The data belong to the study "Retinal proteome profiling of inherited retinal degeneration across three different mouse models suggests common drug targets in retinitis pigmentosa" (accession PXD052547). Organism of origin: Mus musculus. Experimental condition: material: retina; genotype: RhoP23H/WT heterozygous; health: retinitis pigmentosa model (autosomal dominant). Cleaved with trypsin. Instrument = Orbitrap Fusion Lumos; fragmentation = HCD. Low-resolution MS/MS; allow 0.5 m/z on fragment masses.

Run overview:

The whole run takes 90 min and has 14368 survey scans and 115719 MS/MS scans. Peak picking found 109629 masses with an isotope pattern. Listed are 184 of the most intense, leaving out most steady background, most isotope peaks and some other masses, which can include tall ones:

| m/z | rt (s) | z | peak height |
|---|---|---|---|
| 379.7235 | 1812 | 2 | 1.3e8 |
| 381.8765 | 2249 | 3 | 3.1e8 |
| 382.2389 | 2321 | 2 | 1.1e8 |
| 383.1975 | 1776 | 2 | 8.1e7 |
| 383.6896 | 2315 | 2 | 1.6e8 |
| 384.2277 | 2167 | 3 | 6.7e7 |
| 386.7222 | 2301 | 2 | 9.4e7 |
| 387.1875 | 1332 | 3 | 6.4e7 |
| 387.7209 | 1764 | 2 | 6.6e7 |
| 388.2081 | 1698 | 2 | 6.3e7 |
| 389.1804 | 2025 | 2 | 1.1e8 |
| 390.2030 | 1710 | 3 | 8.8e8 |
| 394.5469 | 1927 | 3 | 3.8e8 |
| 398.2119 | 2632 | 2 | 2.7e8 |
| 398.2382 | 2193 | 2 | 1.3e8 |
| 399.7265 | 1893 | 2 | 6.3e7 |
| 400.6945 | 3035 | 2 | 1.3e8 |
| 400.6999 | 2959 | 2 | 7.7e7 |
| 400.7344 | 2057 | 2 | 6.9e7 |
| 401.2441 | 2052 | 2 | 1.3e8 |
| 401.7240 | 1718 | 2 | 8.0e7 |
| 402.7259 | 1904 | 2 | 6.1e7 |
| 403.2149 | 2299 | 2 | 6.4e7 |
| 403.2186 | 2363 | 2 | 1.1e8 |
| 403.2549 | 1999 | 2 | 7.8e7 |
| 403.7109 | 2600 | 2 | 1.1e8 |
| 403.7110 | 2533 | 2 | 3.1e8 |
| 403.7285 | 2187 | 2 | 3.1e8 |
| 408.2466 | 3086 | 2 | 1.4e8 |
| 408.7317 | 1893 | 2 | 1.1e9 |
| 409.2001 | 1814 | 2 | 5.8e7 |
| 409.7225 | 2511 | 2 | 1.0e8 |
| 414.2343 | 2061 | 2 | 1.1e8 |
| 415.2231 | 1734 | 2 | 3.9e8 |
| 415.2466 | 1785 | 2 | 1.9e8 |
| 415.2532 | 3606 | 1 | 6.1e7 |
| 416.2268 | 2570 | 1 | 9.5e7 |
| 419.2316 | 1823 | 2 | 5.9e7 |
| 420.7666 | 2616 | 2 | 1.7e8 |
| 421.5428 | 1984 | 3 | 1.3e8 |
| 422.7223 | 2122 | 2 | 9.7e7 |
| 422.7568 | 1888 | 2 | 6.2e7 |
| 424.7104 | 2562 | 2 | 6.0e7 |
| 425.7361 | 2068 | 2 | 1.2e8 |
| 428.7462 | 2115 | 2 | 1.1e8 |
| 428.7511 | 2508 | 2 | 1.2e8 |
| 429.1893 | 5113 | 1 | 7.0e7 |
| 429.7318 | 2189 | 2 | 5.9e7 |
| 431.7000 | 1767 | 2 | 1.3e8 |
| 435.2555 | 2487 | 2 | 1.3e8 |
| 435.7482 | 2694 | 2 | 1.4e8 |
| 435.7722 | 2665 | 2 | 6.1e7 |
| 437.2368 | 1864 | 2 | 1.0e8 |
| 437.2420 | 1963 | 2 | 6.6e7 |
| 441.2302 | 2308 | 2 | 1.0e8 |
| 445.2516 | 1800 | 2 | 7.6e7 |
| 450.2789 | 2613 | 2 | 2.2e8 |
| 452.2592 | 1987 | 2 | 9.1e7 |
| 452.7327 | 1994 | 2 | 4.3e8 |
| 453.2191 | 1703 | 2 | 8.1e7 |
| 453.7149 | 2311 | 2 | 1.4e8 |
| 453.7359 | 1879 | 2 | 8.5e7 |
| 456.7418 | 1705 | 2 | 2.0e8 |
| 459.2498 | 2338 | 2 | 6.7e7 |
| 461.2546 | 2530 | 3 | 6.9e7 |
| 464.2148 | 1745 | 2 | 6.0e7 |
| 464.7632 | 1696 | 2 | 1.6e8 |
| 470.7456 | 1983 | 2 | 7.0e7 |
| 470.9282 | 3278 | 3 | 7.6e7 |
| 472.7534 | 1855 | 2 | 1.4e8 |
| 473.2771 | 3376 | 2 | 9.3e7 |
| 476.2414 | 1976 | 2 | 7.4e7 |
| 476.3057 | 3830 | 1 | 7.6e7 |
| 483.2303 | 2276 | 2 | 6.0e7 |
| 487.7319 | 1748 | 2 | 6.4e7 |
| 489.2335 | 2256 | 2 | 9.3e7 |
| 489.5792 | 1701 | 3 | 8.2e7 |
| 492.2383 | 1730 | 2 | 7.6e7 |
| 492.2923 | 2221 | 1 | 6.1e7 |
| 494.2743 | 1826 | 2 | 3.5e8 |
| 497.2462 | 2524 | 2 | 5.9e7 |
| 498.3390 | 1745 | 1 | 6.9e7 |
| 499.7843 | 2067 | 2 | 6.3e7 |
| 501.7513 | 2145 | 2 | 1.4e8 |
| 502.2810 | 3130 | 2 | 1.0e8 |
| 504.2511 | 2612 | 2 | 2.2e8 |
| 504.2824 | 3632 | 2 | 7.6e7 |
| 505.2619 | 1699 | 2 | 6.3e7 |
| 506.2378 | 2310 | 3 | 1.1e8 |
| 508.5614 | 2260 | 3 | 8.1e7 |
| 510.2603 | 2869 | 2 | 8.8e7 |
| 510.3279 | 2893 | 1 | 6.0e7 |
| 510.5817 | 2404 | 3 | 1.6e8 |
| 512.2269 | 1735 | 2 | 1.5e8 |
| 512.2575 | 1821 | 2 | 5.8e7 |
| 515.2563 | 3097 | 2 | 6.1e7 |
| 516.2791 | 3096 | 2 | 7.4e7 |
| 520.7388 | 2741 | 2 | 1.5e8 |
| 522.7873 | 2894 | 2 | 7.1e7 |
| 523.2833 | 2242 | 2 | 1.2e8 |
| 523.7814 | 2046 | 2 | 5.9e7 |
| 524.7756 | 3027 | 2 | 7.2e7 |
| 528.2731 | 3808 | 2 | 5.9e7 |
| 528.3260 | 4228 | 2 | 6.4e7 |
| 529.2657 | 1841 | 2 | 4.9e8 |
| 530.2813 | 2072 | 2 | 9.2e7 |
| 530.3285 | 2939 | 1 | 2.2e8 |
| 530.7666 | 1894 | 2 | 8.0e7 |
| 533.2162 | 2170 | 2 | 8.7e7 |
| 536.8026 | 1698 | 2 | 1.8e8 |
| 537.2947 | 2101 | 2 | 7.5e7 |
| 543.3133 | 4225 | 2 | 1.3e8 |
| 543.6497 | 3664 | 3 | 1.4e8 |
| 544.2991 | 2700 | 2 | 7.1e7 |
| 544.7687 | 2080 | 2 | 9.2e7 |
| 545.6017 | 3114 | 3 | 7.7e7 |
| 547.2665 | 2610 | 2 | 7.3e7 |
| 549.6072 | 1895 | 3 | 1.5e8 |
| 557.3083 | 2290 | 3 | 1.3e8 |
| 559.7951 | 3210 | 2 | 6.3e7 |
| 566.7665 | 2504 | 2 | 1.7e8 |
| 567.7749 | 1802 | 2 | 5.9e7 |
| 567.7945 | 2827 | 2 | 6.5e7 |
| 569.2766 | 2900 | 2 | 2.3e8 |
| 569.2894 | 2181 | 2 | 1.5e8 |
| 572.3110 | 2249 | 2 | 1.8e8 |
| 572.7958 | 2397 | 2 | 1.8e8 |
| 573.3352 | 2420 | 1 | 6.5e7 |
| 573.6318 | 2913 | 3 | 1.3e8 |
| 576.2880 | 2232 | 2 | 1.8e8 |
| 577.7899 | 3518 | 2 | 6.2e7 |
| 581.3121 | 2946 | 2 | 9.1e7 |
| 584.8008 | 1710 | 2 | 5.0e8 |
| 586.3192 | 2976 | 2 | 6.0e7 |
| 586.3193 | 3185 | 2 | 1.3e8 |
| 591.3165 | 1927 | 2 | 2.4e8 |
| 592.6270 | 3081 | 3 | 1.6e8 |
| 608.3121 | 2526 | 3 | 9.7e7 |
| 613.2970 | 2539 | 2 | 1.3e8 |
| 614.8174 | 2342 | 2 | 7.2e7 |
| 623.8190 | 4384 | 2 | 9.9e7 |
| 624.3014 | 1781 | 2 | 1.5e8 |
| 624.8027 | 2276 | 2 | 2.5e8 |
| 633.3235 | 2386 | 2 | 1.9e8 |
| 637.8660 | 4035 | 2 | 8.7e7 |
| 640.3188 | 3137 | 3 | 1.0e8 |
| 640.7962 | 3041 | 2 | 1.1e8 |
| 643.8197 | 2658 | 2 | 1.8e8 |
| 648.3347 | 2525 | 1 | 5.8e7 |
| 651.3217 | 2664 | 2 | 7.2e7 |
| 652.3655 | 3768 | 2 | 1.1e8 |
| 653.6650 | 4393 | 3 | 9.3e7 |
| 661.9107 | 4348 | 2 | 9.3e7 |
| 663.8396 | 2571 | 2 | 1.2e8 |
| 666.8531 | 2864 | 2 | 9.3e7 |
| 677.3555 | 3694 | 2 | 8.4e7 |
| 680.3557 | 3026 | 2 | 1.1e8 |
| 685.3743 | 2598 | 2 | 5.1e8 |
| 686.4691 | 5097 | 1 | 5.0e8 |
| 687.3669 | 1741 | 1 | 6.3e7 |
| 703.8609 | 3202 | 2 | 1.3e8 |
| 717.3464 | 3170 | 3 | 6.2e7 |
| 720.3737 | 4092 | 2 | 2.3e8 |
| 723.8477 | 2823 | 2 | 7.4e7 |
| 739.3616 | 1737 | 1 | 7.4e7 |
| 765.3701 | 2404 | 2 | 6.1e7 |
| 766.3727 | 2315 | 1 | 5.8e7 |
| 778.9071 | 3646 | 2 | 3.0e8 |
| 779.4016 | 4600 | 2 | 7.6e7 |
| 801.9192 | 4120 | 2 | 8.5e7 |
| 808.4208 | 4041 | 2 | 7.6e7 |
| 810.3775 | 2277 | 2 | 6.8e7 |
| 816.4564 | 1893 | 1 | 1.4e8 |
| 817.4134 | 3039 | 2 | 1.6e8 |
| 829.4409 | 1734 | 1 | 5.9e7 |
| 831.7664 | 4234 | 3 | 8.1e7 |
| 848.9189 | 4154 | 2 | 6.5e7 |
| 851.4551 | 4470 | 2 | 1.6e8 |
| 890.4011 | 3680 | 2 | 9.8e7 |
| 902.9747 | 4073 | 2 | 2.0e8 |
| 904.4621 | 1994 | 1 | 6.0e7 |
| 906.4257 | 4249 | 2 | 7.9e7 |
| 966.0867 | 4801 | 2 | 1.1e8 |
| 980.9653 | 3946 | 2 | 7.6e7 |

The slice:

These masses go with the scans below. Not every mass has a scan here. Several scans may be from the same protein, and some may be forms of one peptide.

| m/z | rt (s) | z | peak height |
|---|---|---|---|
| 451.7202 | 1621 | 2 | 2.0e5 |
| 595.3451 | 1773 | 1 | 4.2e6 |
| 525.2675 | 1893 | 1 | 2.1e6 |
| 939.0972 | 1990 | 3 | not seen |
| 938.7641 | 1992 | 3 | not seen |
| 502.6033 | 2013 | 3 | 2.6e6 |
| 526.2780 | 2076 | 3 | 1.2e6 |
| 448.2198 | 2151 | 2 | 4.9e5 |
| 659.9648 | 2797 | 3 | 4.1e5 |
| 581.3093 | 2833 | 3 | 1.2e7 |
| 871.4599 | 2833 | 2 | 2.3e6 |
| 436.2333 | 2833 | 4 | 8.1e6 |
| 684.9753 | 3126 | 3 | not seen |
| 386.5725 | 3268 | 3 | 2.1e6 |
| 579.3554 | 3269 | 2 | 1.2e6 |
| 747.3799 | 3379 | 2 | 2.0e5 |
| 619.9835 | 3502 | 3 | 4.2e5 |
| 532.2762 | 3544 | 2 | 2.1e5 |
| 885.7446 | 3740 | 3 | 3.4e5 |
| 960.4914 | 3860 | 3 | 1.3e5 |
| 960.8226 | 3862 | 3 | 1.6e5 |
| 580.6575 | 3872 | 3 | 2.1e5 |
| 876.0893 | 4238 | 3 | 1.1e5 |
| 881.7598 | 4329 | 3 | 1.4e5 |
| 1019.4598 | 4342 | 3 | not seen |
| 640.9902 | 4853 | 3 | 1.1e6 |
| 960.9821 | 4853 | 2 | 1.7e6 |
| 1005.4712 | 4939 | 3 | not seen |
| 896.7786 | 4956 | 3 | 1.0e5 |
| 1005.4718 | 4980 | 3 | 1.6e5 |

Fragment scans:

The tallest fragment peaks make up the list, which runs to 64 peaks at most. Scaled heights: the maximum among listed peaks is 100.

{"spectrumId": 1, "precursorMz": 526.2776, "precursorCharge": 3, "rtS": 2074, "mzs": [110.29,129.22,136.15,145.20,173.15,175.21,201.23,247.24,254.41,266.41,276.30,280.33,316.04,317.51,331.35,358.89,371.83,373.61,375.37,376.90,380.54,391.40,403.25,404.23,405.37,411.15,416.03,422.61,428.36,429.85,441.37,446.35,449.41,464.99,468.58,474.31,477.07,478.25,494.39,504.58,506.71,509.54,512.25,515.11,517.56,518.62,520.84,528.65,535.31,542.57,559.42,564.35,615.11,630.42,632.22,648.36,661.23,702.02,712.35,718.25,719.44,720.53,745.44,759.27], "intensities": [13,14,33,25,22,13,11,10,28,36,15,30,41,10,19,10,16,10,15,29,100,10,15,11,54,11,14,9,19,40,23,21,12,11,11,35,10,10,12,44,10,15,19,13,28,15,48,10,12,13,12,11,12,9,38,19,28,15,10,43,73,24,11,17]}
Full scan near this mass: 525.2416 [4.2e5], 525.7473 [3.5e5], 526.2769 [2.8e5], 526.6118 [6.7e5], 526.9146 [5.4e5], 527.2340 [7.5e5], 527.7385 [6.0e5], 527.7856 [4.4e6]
Labelled peaks: 175.21 y1 +R, 276.30 y2 +T, 375.37 y3 +V, 504.58 y4 +E, 632.22 y5 +Q, 719.44 y6 +S, 474.31 y8 2+ +EV, 446.35 b3 +HK[+43.0058]H, 559.42 b4 +I, 280.33 b4 2+, 630.42 b5 +A, 380.54 b6 2+ +E, 429.85 b7 2+ +V, 702.02 b12 2+, 316.04 b5 2+ or b8 3+
Potential peptides: {"HK[+43.0058]HIAEVSQEVTR": "75%"}

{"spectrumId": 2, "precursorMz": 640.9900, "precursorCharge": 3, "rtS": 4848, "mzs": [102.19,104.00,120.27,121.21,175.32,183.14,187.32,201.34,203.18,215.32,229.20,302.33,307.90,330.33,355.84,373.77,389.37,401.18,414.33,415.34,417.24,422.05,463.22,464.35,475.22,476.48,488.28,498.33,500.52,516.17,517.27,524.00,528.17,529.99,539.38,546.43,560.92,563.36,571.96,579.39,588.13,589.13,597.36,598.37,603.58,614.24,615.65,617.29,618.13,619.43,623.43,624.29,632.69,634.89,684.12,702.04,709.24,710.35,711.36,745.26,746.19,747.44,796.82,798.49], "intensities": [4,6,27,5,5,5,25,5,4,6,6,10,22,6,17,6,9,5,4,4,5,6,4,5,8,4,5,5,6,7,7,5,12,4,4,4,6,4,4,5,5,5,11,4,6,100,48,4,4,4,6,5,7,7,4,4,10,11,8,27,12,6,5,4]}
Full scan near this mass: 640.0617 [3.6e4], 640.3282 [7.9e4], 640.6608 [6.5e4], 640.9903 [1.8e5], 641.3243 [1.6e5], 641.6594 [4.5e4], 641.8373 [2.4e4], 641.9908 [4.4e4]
Labelled peaks: 389.37 y3 +NQK, 517.27 y4 +Q, 614.24 y5 +P, 307.90 y5 2+, 745.26 y6 +M, 516.17 b4, 615.65 b5 +V, 187.32 a2, 302.33 a3, 528.17 y9-H2O 2+ or y9-NH3 2+, 597.36 b5-H2O or y5-NH3, 104.00 imm M, 120.27 imm F, 746.19 y6 isotope
Potential peptides: {"TIDWVSFVEVMPQNQK": "99%"}

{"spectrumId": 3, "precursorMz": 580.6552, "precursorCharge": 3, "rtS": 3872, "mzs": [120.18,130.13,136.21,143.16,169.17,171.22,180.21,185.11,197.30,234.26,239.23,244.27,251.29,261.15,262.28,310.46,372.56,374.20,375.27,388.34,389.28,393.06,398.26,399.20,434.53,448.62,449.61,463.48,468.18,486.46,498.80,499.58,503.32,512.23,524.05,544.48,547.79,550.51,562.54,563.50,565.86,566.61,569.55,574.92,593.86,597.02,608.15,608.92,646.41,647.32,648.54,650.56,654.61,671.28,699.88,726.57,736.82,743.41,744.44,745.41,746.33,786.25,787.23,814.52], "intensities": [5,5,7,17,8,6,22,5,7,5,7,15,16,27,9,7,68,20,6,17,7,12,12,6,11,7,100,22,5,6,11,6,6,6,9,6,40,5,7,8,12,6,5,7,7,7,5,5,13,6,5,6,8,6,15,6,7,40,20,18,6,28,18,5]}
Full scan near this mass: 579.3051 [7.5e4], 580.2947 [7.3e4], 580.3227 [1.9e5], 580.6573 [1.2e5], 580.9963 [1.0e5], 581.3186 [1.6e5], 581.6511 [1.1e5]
Labelled peaks: 244.27 y2 +PK, 251.29 y4 2+ +EK, 699.88 y12 2+, 569.55 b5, 743.41 b7 +SS, 498.80 b9 2+ +PR, 563.50 b10 2+ +E, 372.56 b7 2+ or y3
Potential peptides: {"ILDKVSSPRENEKPK": "85%"}

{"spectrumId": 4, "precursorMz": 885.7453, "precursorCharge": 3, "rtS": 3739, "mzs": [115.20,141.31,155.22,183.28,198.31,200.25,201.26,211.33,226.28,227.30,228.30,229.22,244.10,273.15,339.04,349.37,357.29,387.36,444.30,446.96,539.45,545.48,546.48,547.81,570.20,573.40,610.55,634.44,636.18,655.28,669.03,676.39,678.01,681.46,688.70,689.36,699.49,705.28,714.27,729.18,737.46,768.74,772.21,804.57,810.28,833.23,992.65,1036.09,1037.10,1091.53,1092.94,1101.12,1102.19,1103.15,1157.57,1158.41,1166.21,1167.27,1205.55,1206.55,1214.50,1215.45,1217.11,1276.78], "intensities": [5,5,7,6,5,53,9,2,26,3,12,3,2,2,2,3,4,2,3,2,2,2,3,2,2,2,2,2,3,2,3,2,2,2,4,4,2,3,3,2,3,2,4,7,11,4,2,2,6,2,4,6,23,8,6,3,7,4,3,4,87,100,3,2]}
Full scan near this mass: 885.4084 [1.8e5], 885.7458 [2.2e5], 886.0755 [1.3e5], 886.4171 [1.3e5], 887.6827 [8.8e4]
Labelled peaks: 737.46 y6, 1091.53 y9 +PEQ, 992.65 y16 2+, 1036.09 y17 2+ +S, 1214.50 y20 2+ +PQM, 228.30 b2 +NI, 200.25 a2
Potential peptides: {"NIPQMSFDDTEREPEQTFSLNR selected as M+1": "70%", "NIPQ[+0.9840]MSFDDTEREPEQTFSLNR": "10%", "NIPQMSFDDTEREPEQ[+0.9840]TFSLNR": "5%"}

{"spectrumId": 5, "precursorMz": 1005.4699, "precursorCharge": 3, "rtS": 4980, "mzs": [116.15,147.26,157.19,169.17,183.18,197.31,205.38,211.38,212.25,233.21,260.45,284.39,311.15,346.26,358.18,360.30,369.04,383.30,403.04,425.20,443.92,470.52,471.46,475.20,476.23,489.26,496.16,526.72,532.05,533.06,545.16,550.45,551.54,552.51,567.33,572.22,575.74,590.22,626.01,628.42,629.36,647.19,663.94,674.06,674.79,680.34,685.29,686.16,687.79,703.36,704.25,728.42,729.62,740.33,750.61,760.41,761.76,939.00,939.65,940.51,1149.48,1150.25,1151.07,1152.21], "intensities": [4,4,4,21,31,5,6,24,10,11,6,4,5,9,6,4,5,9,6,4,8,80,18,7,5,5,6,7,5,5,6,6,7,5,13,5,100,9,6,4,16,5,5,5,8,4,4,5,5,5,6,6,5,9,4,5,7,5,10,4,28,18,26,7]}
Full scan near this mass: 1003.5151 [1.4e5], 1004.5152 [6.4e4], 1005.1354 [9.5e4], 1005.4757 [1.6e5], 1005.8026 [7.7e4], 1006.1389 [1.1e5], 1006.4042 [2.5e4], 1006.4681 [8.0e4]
Labelled peaks: 147.26 y1 +K, 629.36 y6, 728.42 y7 +V, 939.65 y9 +PN, 470.52 y9 2+, 1149.48 y11 +PL, 575.74 y11 2+, 939.00 y18 2+, 233.21 b2 +TM, 346.26 b3 +L, 475.20 b4 +E, 590.22 b5 +D, 703.36 b6 +L, 760.41 b7 +G, 572.22 b5-H2O, 685.29 b6-H2O, 940.51 y9 isotope
Potential peptides: {"TMLEDLGM[+15.9949]DDEGDDDPVPLPNVNAAILK selected as M+1": "45%", "TMLEDLGM[+15.9949]DDEGDDDPVPLPN[+0.9840]VNAAILK": "40%"}
The extra dalton could be deamidation or an isotope peak.

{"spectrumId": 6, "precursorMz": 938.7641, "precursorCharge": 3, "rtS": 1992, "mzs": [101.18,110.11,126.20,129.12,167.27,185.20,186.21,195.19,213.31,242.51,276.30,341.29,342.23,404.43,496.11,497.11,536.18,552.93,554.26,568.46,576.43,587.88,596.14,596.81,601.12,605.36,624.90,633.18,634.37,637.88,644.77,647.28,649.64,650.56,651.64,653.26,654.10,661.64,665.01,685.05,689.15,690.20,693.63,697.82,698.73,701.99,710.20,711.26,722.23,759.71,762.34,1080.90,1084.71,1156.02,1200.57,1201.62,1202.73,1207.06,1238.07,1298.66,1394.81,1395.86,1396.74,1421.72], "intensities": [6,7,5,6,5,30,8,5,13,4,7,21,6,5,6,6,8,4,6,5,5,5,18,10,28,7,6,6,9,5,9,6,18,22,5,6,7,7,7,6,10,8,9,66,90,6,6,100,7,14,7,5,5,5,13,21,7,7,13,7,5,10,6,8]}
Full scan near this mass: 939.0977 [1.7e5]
Labelled peaks: 276.30 y2 +EK, 404.43 y3 +K, 647.28 y5 +EN, 762.34 y6 +D, 1200.57 y10, 601.12 y10 2+, 649.64 y11 2+ +P, 1394.81 y12 +P, 697.82 y12 2+, 213.31 b2 +VI, 341.29 b3 +Q, 596.14 b9 2+, 711.26 b11 2+ +DD, 759.71 b12 2+ +P, 1084.71 b18 2+, 129.12 y1-H2O, 689.15 y12-H2O 2+, 195.19 b2-H2O, 701.99 b11-H2O 2+, 185.20 a2, 110.11 imm H
Potential peptides: {"VIQWC[+57.0215]THHKDDPPPPEDDENKEK": "99%"}

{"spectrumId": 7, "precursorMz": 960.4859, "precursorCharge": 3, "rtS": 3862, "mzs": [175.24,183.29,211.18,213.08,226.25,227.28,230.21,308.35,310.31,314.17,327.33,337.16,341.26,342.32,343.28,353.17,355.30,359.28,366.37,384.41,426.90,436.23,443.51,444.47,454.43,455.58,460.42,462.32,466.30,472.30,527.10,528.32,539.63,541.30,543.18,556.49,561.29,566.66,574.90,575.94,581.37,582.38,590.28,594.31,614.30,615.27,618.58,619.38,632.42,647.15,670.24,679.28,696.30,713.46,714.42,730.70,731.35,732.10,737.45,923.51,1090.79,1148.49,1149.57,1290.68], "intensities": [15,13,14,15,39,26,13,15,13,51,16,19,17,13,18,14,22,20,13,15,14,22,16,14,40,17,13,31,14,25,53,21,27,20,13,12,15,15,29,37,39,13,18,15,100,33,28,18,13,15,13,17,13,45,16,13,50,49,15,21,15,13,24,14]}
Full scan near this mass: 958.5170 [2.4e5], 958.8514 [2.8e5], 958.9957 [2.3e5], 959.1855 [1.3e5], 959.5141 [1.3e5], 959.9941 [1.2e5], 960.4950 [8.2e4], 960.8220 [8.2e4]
Labelled peaks: 175.24 y1 +R, 359.28 y3 +PS, 527.10 y5 +PA, 614.30 y6 +S, 713.46 y7 +V, 923.51 y9 +PL, 462.32 y9 2+, 1148.49 y11 +PQ, 574.90 y11 2+, 618.58 y12 2+ +S, 731.35 y14 2+ +PE, 472.30 b5, 1290.68 b14, 615.27 y6 isotope, 714.42 y7 isotope
Potential peptides: {"GLTTVFSGSGQPASQPESPQPLVSPAPSR": "90%"}

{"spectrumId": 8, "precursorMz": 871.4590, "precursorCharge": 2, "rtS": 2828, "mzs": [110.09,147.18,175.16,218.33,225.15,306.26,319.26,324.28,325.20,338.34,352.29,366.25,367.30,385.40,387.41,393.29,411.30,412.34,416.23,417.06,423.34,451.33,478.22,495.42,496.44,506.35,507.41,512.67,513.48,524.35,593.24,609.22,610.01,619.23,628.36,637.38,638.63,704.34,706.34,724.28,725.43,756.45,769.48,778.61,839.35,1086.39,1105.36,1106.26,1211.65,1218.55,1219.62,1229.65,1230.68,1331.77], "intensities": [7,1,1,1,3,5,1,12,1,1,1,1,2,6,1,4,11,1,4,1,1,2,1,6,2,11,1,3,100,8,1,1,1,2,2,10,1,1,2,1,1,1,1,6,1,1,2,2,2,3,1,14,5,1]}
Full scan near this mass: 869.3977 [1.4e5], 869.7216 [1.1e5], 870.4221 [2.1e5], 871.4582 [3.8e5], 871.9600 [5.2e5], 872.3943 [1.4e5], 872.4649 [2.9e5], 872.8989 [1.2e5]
Labelled peaks: 416.23 y4, 513.48 y5 +P, 628.36 y6 +D, 1105.36 y10, 1218.55 y11 +I, 778.61 y14 2+ +HSL, 324.28 b3 +SVH, 411.30 b4 +S, 524.35 b5 +L, 637.38 b6 +I, 1229.65 b11, 495.42 y5-H2O, 306.26 b3-H2O, 393.29 b4-H2O, 506.35 b5-H2O, 619.23 b6-H2O, 1211.65 b11-H2O, 110.09 imm H, 412.34 b4 isotope, 417.06 y4 isotope, 507.41 b5-H2O isotope, 1106.26 y10 isotope, 1219.62 y11 isotope, 1230.68 b11 isotope
Potential peptides: {"SVHSLISDFKDPPTAK": "99%"}

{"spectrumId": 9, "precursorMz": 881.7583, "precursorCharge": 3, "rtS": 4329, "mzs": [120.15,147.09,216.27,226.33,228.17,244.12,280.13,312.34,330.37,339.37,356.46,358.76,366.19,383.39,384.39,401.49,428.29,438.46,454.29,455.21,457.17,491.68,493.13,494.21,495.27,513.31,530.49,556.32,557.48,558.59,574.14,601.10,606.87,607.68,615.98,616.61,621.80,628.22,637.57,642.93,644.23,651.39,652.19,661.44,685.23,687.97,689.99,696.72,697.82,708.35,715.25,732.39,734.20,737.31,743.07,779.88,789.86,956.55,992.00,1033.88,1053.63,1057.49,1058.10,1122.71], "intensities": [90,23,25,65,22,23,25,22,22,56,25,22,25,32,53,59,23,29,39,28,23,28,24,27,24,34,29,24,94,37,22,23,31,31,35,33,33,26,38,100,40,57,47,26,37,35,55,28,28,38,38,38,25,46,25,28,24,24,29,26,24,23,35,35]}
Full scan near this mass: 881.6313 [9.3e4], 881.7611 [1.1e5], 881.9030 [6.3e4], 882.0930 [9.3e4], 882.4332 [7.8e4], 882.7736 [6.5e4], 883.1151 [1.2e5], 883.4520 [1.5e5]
Labelled peaks: 147.09 y1 +K, 557.48 y5, 685.23 y6 +K, 956.55 y16 2+, 992.00 y17 2+ +A, 1057.49 y18 2+ +M, 216.27 b3 +GGT, 330.37 b4 +N, 530.49 b6 +AE, 661.44 b7 +M, 732.39 b8 +A, 312.34 b4-H2O, 1053.63 b11-H2O, 120.15 imm F, 558.59 y5 isotope
Potential peptides: {"GGTNAEMAPQ[+0.9840]IDYTMMVFKPIAEK": "55%", "GGTNAEMAPQIDYTMMVFKPIAEK selected as M+1": "15%"}
The extra dalton could be deamidation or an isotope peak.

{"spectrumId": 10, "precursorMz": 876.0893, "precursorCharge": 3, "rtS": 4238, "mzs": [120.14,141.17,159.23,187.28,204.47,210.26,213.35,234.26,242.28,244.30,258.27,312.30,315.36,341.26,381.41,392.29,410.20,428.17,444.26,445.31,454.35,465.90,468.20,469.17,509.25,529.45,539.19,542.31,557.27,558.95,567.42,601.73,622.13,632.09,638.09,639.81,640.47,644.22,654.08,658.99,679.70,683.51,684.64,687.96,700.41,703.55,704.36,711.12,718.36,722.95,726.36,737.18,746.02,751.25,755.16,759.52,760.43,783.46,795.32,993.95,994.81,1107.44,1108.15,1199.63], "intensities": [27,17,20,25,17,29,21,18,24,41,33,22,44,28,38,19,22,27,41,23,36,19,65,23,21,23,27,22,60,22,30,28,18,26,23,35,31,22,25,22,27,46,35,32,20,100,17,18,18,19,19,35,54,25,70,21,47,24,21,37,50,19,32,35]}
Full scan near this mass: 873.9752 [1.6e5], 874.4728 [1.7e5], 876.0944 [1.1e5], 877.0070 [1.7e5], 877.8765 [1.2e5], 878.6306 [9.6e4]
Labelled peaks: -
Potential peptides: no confident match

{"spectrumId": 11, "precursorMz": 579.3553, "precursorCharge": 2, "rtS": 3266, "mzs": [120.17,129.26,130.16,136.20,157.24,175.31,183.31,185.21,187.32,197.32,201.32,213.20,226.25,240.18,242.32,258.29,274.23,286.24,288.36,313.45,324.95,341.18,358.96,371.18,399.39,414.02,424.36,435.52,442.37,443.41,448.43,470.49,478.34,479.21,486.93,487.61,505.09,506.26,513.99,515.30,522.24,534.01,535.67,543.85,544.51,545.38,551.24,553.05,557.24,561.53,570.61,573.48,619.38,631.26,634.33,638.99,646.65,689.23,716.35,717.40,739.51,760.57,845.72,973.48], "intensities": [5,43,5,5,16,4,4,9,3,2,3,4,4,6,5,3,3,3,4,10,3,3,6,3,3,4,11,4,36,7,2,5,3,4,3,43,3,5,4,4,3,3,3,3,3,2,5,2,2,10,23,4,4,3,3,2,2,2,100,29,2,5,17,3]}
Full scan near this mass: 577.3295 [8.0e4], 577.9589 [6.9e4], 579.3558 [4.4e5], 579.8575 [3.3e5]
Labelled peaks: 175.31 y1 +R, 288.36 y2 +L, 435.52 y3 +F, 506.26 y4 +A, 619.38 y5 +L, 716.35 y6 +P, 845.72 y7 +E, 487.61 y8 2+ +K, 185.21 b2 +AL, 313.45 b3 +K, 442.37 b4 +E, 424.36 b4-H2O, 157.24 a2 or y1-H2O, 570.61 precursor-H2O 2+, 120.17 imm F, 443.41 b4 isotope, 717.40 y6 isotope
Potential peptides: {"ALKEPLAFLR": "99%"}

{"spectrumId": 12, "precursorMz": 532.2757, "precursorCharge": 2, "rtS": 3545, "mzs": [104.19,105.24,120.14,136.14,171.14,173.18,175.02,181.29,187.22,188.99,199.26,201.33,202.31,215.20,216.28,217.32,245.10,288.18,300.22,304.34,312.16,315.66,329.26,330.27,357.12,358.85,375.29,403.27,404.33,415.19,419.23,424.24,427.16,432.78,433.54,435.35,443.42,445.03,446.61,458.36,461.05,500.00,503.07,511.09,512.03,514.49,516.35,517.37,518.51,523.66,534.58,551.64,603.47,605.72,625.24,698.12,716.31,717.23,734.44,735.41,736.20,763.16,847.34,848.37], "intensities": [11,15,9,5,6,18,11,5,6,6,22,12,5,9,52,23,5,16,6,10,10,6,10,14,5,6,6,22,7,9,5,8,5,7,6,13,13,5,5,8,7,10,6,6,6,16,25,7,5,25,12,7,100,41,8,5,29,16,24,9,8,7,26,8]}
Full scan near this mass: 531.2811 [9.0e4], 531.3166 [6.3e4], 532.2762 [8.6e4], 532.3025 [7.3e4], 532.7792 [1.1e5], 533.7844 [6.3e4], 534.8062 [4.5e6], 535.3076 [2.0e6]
Labelled peaks: 175.02 y1 +R, 304.34 y2 +E, 403.27 y3 +V, 516.35 y4 +L, 603.47 y5 +S, 716.31 y6 +L, 358.85 y6 2+, 847.34 y7 +M, 424.24 y7 2+, 461.05 b4, 199.26 b2-H2O, 330.27 b3-H2O, 188.99 a2, 104.19 imm M, 404.33 y3 isotope, 517.37 y4 isotope, 717.23 y6 isotope, 848.37 y7 isotope
Potential peptides: {"ESMLSLVER": "99%"}

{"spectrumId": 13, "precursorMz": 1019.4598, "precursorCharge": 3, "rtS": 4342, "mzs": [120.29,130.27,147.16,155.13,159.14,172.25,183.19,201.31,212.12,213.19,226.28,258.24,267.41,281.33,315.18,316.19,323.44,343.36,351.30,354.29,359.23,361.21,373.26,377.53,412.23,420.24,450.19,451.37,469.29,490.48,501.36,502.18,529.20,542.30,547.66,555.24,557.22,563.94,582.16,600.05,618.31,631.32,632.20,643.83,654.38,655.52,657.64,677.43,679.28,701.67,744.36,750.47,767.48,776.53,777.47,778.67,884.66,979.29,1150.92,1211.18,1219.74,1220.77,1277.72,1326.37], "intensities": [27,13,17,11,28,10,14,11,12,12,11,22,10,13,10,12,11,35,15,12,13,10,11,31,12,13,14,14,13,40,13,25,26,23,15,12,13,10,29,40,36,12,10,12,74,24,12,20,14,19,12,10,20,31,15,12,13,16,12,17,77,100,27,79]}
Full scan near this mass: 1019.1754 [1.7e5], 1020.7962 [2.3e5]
Labelled peaks: 147.16 y1 +K, 420.24 y4 +TTA, 557.22 y5 +H, 654.38 y6 +P, 767.48 y7 +L, 490.48 y9 2+ +PD, 1219.74 y20 2+, 618.31 b7, 750.47 y7-NH3, 315.18 b4-H2O, 412.23 b5-H2O, 469.29 b6-H2O, 677.43 b13-H2O 2+, 159.14 imm W, 655.52 y6 isotope
Potential peptides: {"STSGPGMPMNWPQFEEWNPDLPHTTAK selected as M+1": "50%", "STSGPGMPMNWPQFEEWN[+0.9840]PDLPHTTAK": "25%", "STSGPGMPMN[+0.9840]WPQFEEWNPDLPHTTAK": "10%", "STSGPGMPMNWPQ[+0.9840]FEEWNPDLPHTTAK": "5%"}

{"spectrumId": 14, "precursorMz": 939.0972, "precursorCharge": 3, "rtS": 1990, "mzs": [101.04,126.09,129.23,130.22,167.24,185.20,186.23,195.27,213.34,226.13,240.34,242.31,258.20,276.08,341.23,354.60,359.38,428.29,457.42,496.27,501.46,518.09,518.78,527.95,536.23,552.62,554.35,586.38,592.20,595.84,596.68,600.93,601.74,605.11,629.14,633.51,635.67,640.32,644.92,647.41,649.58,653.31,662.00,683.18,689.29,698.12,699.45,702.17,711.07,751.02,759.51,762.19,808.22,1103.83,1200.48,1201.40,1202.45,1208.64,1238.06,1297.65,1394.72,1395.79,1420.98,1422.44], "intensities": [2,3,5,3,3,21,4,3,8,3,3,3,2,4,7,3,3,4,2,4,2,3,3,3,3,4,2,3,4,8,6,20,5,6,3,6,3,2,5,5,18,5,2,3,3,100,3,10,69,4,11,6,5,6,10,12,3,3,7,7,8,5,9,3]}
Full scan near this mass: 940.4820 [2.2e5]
Labelled peaks: 276.08 y2 +EK, 647.41 y5 +ENK, 1200.48 y10, 600.93 y10 2+, 1297.65 y11 +P, 649.58 y11 2+, 1394.72 y12 +P, 698.12 y12 2+, 213.34 b2 +VI, 341.23 b3 +Q, 595.84 b9 2+, 1420.98 b11 +DD, 711.07 b11 2+, 759.51 b12 2+ +P, 808.22 b13 2+ +P, 129.23 y1-H2O, 258.20 y2-H2O, 195.27 b2-H2O, 702.17 b11-H2O 2+, 185.20 a2, 1395.79 y12 isotope
Potential peptides: {"VIQWC[+57.0215]THHKDDPPPPEDDENKEK selected as M+1": "90%"}

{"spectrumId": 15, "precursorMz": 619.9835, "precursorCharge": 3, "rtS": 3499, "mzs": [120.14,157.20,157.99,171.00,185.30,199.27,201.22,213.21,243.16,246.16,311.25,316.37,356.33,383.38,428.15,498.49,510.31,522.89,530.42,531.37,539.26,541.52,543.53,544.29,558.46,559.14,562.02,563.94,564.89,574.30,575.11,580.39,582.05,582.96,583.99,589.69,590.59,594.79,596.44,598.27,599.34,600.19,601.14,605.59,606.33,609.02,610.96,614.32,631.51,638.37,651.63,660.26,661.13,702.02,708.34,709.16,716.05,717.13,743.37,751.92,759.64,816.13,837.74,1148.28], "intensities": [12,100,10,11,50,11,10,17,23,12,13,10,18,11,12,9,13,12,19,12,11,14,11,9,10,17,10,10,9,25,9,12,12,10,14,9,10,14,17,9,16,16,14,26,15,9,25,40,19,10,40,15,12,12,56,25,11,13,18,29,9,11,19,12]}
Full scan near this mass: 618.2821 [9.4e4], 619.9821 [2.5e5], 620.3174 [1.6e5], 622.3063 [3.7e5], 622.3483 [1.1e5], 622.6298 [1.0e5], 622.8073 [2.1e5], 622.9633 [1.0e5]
Labelled peaks: 246.16 y2 +AR, 383.38 y3 +H, 530.42 y4 +F, 631.51 y5 +T, 316.37 y5 2+, 574.30 y9 2+, 660.26 y10 2+ +K[+43.0058], 751.92 y12 2+ +AL, 837.74 y14 2+ +GN, 185.30 b2 +AI, 356.33 b4 +GN, 605.59 b11-H2O 2+, 157.20 a2 or y1-H2O, 120.14 imm F
Potential peptides: {"AIGNALK[+43.0058]SWNETFHAR": "75%"}

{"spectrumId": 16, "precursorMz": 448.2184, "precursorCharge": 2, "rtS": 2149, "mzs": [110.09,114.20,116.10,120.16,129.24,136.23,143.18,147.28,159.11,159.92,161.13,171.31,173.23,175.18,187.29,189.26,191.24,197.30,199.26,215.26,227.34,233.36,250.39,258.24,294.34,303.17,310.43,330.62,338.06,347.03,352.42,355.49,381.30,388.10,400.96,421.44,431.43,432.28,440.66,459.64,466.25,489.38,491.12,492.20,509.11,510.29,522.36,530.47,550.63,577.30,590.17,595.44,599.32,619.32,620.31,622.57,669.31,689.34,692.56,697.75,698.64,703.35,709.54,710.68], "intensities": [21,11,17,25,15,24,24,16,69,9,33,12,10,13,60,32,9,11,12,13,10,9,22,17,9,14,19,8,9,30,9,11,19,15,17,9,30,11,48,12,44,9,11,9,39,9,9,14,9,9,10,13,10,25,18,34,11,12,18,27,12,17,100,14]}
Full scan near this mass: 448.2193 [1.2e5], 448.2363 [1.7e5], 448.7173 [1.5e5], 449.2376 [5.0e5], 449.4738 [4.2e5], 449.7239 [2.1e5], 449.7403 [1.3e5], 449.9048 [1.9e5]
Labelled peaks: 147.28 y1 +K, 310.43 y2 +Y, 381.30 y3 +A, 709.54 y6 +AQE, 355.49 y6 2+, 258.24 b2 +WA, 129.24 y1-H2O, 136.23 imm Y, 710.68 y6 isotope
Potential peptides: {"WAQEAYK": "98%"}

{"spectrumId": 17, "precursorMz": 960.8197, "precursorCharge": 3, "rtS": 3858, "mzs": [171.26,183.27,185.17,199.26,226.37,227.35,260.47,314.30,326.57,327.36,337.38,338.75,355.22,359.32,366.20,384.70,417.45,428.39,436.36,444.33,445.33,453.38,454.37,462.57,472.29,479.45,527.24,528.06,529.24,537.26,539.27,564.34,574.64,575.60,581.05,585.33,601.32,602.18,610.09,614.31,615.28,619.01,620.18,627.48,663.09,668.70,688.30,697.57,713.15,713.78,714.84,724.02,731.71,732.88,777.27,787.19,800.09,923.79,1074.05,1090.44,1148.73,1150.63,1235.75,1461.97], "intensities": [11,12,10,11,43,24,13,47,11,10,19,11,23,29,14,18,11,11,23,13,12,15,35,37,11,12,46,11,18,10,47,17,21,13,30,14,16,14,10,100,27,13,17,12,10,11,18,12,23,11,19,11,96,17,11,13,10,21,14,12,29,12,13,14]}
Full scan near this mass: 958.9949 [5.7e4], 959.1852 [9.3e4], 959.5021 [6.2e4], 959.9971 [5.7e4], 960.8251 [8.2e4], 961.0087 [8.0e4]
Labelled peaks: 359.32 y3 +PSR, 527.24 y5 +PA, 614.31 y6 +S, 462.57 y9 2+ +PLV, 1148.73 y11 +PQ, 1235.75 y12 +S, 1461.97 y14 +PE, 731.71 y14 2+, 171.26 b2 +GL, 472.29 b5 +TTV, 355.22 b4-H2O, 601.32 b6-H2O, 688.30 b7-H2O, 444.33 a5, 454.37 b5-H2O or b10 2+, 528.06 y5 isotope, 615.28 y6 isotope
Potential peptides: {"GLTTVFSGSGQPASQPESPQPLVSPAPSR selected as M+1": "65%", "GLTTVFSGSGQPASQ[+0.9840]PESPQPLVSPAPSR": "10%", "GLTTVFSGSGQ[+0.9840]PASQPESPQPLVSPAPSR": "10%"}

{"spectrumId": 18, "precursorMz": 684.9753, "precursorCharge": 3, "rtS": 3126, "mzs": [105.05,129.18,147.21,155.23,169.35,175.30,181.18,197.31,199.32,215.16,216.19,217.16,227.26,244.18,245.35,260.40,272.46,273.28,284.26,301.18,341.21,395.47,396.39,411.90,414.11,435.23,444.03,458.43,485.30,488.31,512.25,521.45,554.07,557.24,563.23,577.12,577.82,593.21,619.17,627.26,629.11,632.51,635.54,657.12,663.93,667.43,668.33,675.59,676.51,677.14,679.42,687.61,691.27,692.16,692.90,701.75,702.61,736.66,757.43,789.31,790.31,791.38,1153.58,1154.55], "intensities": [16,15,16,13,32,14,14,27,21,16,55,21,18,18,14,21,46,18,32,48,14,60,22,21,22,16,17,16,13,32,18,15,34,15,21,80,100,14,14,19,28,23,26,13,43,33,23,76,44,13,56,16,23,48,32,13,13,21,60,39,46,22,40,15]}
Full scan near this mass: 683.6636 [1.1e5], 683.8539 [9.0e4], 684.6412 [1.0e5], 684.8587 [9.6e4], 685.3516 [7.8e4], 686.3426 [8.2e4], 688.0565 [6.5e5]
Labelled peaks: 175.30 y1 +R, 488.31 y4 +SEP, 635.54 y5 +F, 692.16 y6 +G, 789.31 y7 +P, 301.18 b2 +YH, 414.11 b3 +I, 577.12 b4 +Y, 691.27 b5 +N, 790.31 b6 +V, 632.51 b10 2+, 395.47 y7 2+ or b6 2+, 791.38 b6 isotope
Potential peptides: {"YHIYNVDEDNPGFSEPR selected as M+1": "90%"}

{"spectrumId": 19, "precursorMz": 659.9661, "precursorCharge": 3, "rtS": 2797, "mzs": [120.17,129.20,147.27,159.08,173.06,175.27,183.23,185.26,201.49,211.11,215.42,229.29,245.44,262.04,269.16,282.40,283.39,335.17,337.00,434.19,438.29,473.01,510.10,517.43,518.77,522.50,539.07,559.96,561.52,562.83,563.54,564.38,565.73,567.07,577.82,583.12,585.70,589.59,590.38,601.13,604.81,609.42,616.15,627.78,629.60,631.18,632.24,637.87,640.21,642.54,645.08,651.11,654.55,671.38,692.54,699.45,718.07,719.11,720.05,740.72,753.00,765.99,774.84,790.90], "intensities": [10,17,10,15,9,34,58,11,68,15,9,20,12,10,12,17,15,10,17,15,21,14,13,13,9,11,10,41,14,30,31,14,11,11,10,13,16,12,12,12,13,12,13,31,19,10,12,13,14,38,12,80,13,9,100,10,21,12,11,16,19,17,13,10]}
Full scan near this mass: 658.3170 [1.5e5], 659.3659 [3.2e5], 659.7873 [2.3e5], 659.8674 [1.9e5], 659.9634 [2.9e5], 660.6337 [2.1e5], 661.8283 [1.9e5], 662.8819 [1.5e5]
Labelled peaks: -
Potential peptides: no confident match

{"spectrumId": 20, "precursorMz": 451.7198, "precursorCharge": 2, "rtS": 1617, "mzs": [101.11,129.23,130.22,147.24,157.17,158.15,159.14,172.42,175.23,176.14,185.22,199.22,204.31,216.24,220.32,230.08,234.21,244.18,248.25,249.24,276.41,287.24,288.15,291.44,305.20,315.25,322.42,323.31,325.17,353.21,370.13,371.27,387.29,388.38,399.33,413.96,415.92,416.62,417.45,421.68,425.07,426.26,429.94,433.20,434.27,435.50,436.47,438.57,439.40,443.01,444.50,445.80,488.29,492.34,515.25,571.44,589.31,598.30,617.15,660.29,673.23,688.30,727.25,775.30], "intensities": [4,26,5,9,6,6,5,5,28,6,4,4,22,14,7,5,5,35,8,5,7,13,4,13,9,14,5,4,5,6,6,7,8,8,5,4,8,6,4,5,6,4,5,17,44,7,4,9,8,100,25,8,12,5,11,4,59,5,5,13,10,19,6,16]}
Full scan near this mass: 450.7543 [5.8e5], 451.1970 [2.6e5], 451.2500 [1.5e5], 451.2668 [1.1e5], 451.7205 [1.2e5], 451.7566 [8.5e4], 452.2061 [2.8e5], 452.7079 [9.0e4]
Labelled peaks: 175.23 y1 +R, 387.29 y3 +PD, 444.50 y4 +G, 515.25 y5 +A, 673.23 y7 +GT, 230.08 b2 +QT, 287.24 b3 +G, 388.38 b4 +T, 157.17 y1-H2O, 158.15 y1-NH3, 598.30 y6-H2O, 371.27 b4-NH3, 101.11 a1, 488.29 a6, 443.01 precursor-H2O 2+
Potential peptides: {"QTGTAGPDR": "99%"}

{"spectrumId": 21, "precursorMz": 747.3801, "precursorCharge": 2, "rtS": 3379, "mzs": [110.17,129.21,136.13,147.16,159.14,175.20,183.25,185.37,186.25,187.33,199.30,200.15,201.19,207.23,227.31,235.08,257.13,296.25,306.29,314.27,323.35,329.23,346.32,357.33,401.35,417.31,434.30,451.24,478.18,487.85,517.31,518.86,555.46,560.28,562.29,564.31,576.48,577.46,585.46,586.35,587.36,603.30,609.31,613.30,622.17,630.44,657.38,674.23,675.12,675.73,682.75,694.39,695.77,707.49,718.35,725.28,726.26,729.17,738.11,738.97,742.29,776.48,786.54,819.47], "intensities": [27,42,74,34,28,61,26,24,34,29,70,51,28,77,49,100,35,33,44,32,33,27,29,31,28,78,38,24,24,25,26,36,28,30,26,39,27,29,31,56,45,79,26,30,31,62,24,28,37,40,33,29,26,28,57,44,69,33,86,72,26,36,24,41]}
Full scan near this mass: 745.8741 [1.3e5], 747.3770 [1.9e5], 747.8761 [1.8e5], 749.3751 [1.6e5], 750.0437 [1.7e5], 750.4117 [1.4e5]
Labelled peaks: 175.20 y1 +R, 346.32 y2 +K[+43.0058], 417.31 y3 +A, 603.30 y4 +W, 718.35 y5 +D, 819.47 y6 +T, 630.44 y10 2+, 235.08 b2 +AY, 306.29 b3 +A, 434.30 b4 +Q, 562.29 b5 +Q, 776.48 b7 +LT, 329.23 y2-NH3, 585.46 y4-H2O, 657.38 b6-H2O, 207.23 a2, 136.13 imm Y, 159.14 imm W
Potential peptides: {"AYAQQLTDWAK[+43.0058]R": "90%"}

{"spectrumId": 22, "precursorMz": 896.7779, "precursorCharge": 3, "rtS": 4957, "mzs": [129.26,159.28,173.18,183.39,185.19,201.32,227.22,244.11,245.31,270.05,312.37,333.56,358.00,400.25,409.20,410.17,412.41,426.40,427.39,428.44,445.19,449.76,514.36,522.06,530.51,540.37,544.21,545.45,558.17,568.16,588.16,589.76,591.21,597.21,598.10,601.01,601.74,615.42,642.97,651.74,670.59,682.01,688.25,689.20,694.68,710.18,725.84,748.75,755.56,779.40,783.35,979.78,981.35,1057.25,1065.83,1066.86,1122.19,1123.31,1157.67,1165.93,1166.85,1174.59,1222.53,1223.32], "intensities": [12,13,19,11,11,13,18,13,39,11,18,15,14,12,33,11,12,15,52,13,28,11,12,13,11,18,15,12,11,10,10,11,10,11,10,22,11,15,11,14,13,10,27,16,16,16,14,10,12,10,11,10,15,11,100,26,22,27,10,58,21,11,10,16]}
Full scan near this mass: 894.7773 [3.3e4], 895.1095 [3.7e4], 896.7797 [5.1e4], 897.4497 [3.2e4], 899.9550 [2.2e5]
Labelled peaks: 544.21 y4, 688.25 y6 +SG, 409.20 y7 2+ +E, 1174.59 y10 +DEL, 651.74 y11 2+ +K, 1065.83 y18 2+, 1122.19 y19 2+ +L, 1165.93 y20 2+ +S, 1222.53 y21 2+ +L, 245.31 b2 +ED, 358.00 b3 +L, 445.19 b4 +S, 558.17 b5 +L, 615.42 b6 +G, 597.21 b6-H2O, 159.28 imm W, 689.20 y6 isotope
Potential peptides: {"EDLSLGLETQWLKDELESGPNWK selected as M+1": "80%"}

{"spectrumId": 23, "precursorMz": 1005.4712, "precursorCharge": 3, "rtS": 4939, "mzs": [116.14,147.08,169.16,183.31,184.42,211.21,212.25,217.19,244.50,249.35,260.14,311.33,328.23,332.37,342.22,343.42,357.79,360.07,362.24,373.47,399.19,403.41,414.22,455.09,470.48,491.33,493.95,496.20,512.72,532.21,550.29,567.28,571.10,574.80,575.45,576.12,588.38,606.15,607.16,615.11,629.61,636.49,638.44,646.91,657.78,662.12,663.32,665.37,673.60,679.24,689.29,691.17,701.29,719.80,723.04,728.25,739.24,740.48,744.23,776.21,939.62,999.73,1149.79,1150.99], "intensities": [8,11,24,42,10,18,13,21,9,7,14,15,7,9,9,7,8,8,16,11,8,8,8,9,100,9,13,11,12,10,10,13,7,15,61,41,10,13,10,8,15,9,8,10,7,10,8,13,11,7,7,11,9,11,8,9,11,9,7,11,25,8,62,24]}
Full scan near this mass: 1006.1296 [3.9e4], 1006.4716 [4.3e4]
Labelled peaks: 147.08 y1 +K, 260.14 y2 +L, 373.47 y3 +I, 629.61 y6 +NAA, 939.62 y9 +PNV, 470.48 y9 2+, 1149.79 y11 +PL, 575.45 y11 2+, 673.60 y13 2+ +PV, 362.24 b3 +TM[+15.9949]L, 491.33 b4 +E, 606.15 b5 +D, 776.21 b7 +LG, 588.38 b5-H2O, 701.29 b6-H2O
Potential peptides: {"TM[+15.9949]LEDLGMDDEGDDDPVPLPNVNAAILK selected as M+1": "90%"}

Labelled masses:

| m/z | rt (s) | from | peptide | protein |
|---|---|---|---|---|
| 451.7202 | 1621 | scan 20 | QTGTAGPDR | Thyn1 |
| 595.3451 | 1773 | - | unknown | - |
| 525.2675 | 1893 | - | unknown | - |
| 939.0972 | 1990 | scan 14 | VIQWC[+57.0215]THHKDDPPPPEDDENKEK selected as M+1 | Skp1 |
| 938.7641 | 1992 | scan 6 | VIQWC[+57.0215]THHKDDPPPPEDDENKEK | Skp1 |
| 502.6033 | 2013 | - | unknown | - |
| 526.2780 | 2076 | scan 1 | HK[+43.0058]HIAEVSQEVTR (uncertain) | Stxbp1, if the peptide is right |
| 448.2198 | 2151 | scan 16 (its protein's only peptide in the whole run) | WAQEAYK | Ski (rests on one peptide) |
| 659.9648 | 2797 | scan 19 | unknown | - |
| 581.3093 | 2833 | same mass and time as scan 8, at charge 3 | SVHSLISDFKDPPTAK | Stxbp1 |
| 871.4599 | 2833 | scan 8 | SVHSLISDFKDPPTAK | Stxbp1 |
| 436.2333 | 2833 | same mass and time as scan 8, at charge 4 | SVHSLISDFKDPPTAK | Stxbp1 |
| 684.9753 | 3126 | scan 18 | YHIYNVDEDNPGFSEPR selected as M+1 | Grk1 |
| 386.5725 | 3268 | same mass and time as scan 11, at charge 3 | ALKEPLAFLR | Synpr |
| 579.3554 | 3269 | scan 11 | ALKEPLAFLR | Synpr |
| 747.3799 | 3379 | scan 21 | AYAQQLTDWAK[+43.0058]R | Pacsin1 |
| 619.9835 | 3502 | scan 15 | AIGNALK[+43.0058]SWNETFHAR (uncertain) | Atp5pd, if the peptide is right |
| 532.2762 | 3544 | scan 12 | ESMLSLVER | Rit2 |
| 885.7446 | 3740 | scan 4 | NIPQMSFDDTEREPEQTFSLNR selected as M+1 (modification uncertain) | Pithd1 |
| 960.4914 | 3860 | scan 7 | GLTTVFSGSGQPASQPESPQPLVSPAPSR | Espn |
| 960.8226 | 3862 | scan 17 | GLTTVFSGSGQPASQPESPQPLVSPAPSR selected as M+1 (modification uncertain) | Espn |
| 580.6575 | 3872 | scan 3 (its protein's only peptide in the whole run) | ILDKVSSPRENEKPK | Polq (rests on one peptide) |
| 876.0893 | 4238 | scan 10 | unknown | - |
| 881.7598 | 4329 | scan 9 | GGTNAEMAPQ[+0.9840]IDYTMMVFKPIAEK (uncertain) | RtcA, if the peptide is right |
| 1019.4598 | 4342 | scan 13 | STSGPGMPMNWPQFEEWNPDLPHTTAK selected as M+1 (modification uncertain) | Pacsin1 |
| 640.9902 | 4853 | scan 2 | TIDWVSFVEVMPQNQK | Atp5pd |
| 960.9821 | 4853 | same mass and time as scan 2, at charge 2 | TIDWVSFVEVMPQNQK | Atp5pd |
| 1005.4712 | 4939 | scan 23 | TM[+15.9949]LEDLGMDDEGDDDPVPLPNVNAAILK selected as M+1 | Skp1 |
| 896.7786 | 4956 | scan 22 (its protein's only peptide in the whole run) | EDLSLGLETQWLKDELESGPNWK selected as M+1 (uncertain) | Icam1, if the peptide is right (rests on one peptide) |
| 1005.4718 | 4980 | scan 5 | TMLEDLGM[+15.9949]DDEGDDDPVPLPNVNAAILK selected as M+1 (uncertain) | Skp1 |

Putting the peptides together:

- Scans 5, 6, 14 and 23: 2 peptides of S-phase kinase-associated protein 1 (Skp1, Q9WTX5). These scans cover residues 29-56 and 58-80 of its 163 residues.
- Scans 13 and 21: 2 peptides of Protein kinase C and casein kinase substrate in neurons protein 1 (Pacsin1, Q61644). These scans cover residues 52-63 and 286-312 of its 441 residues.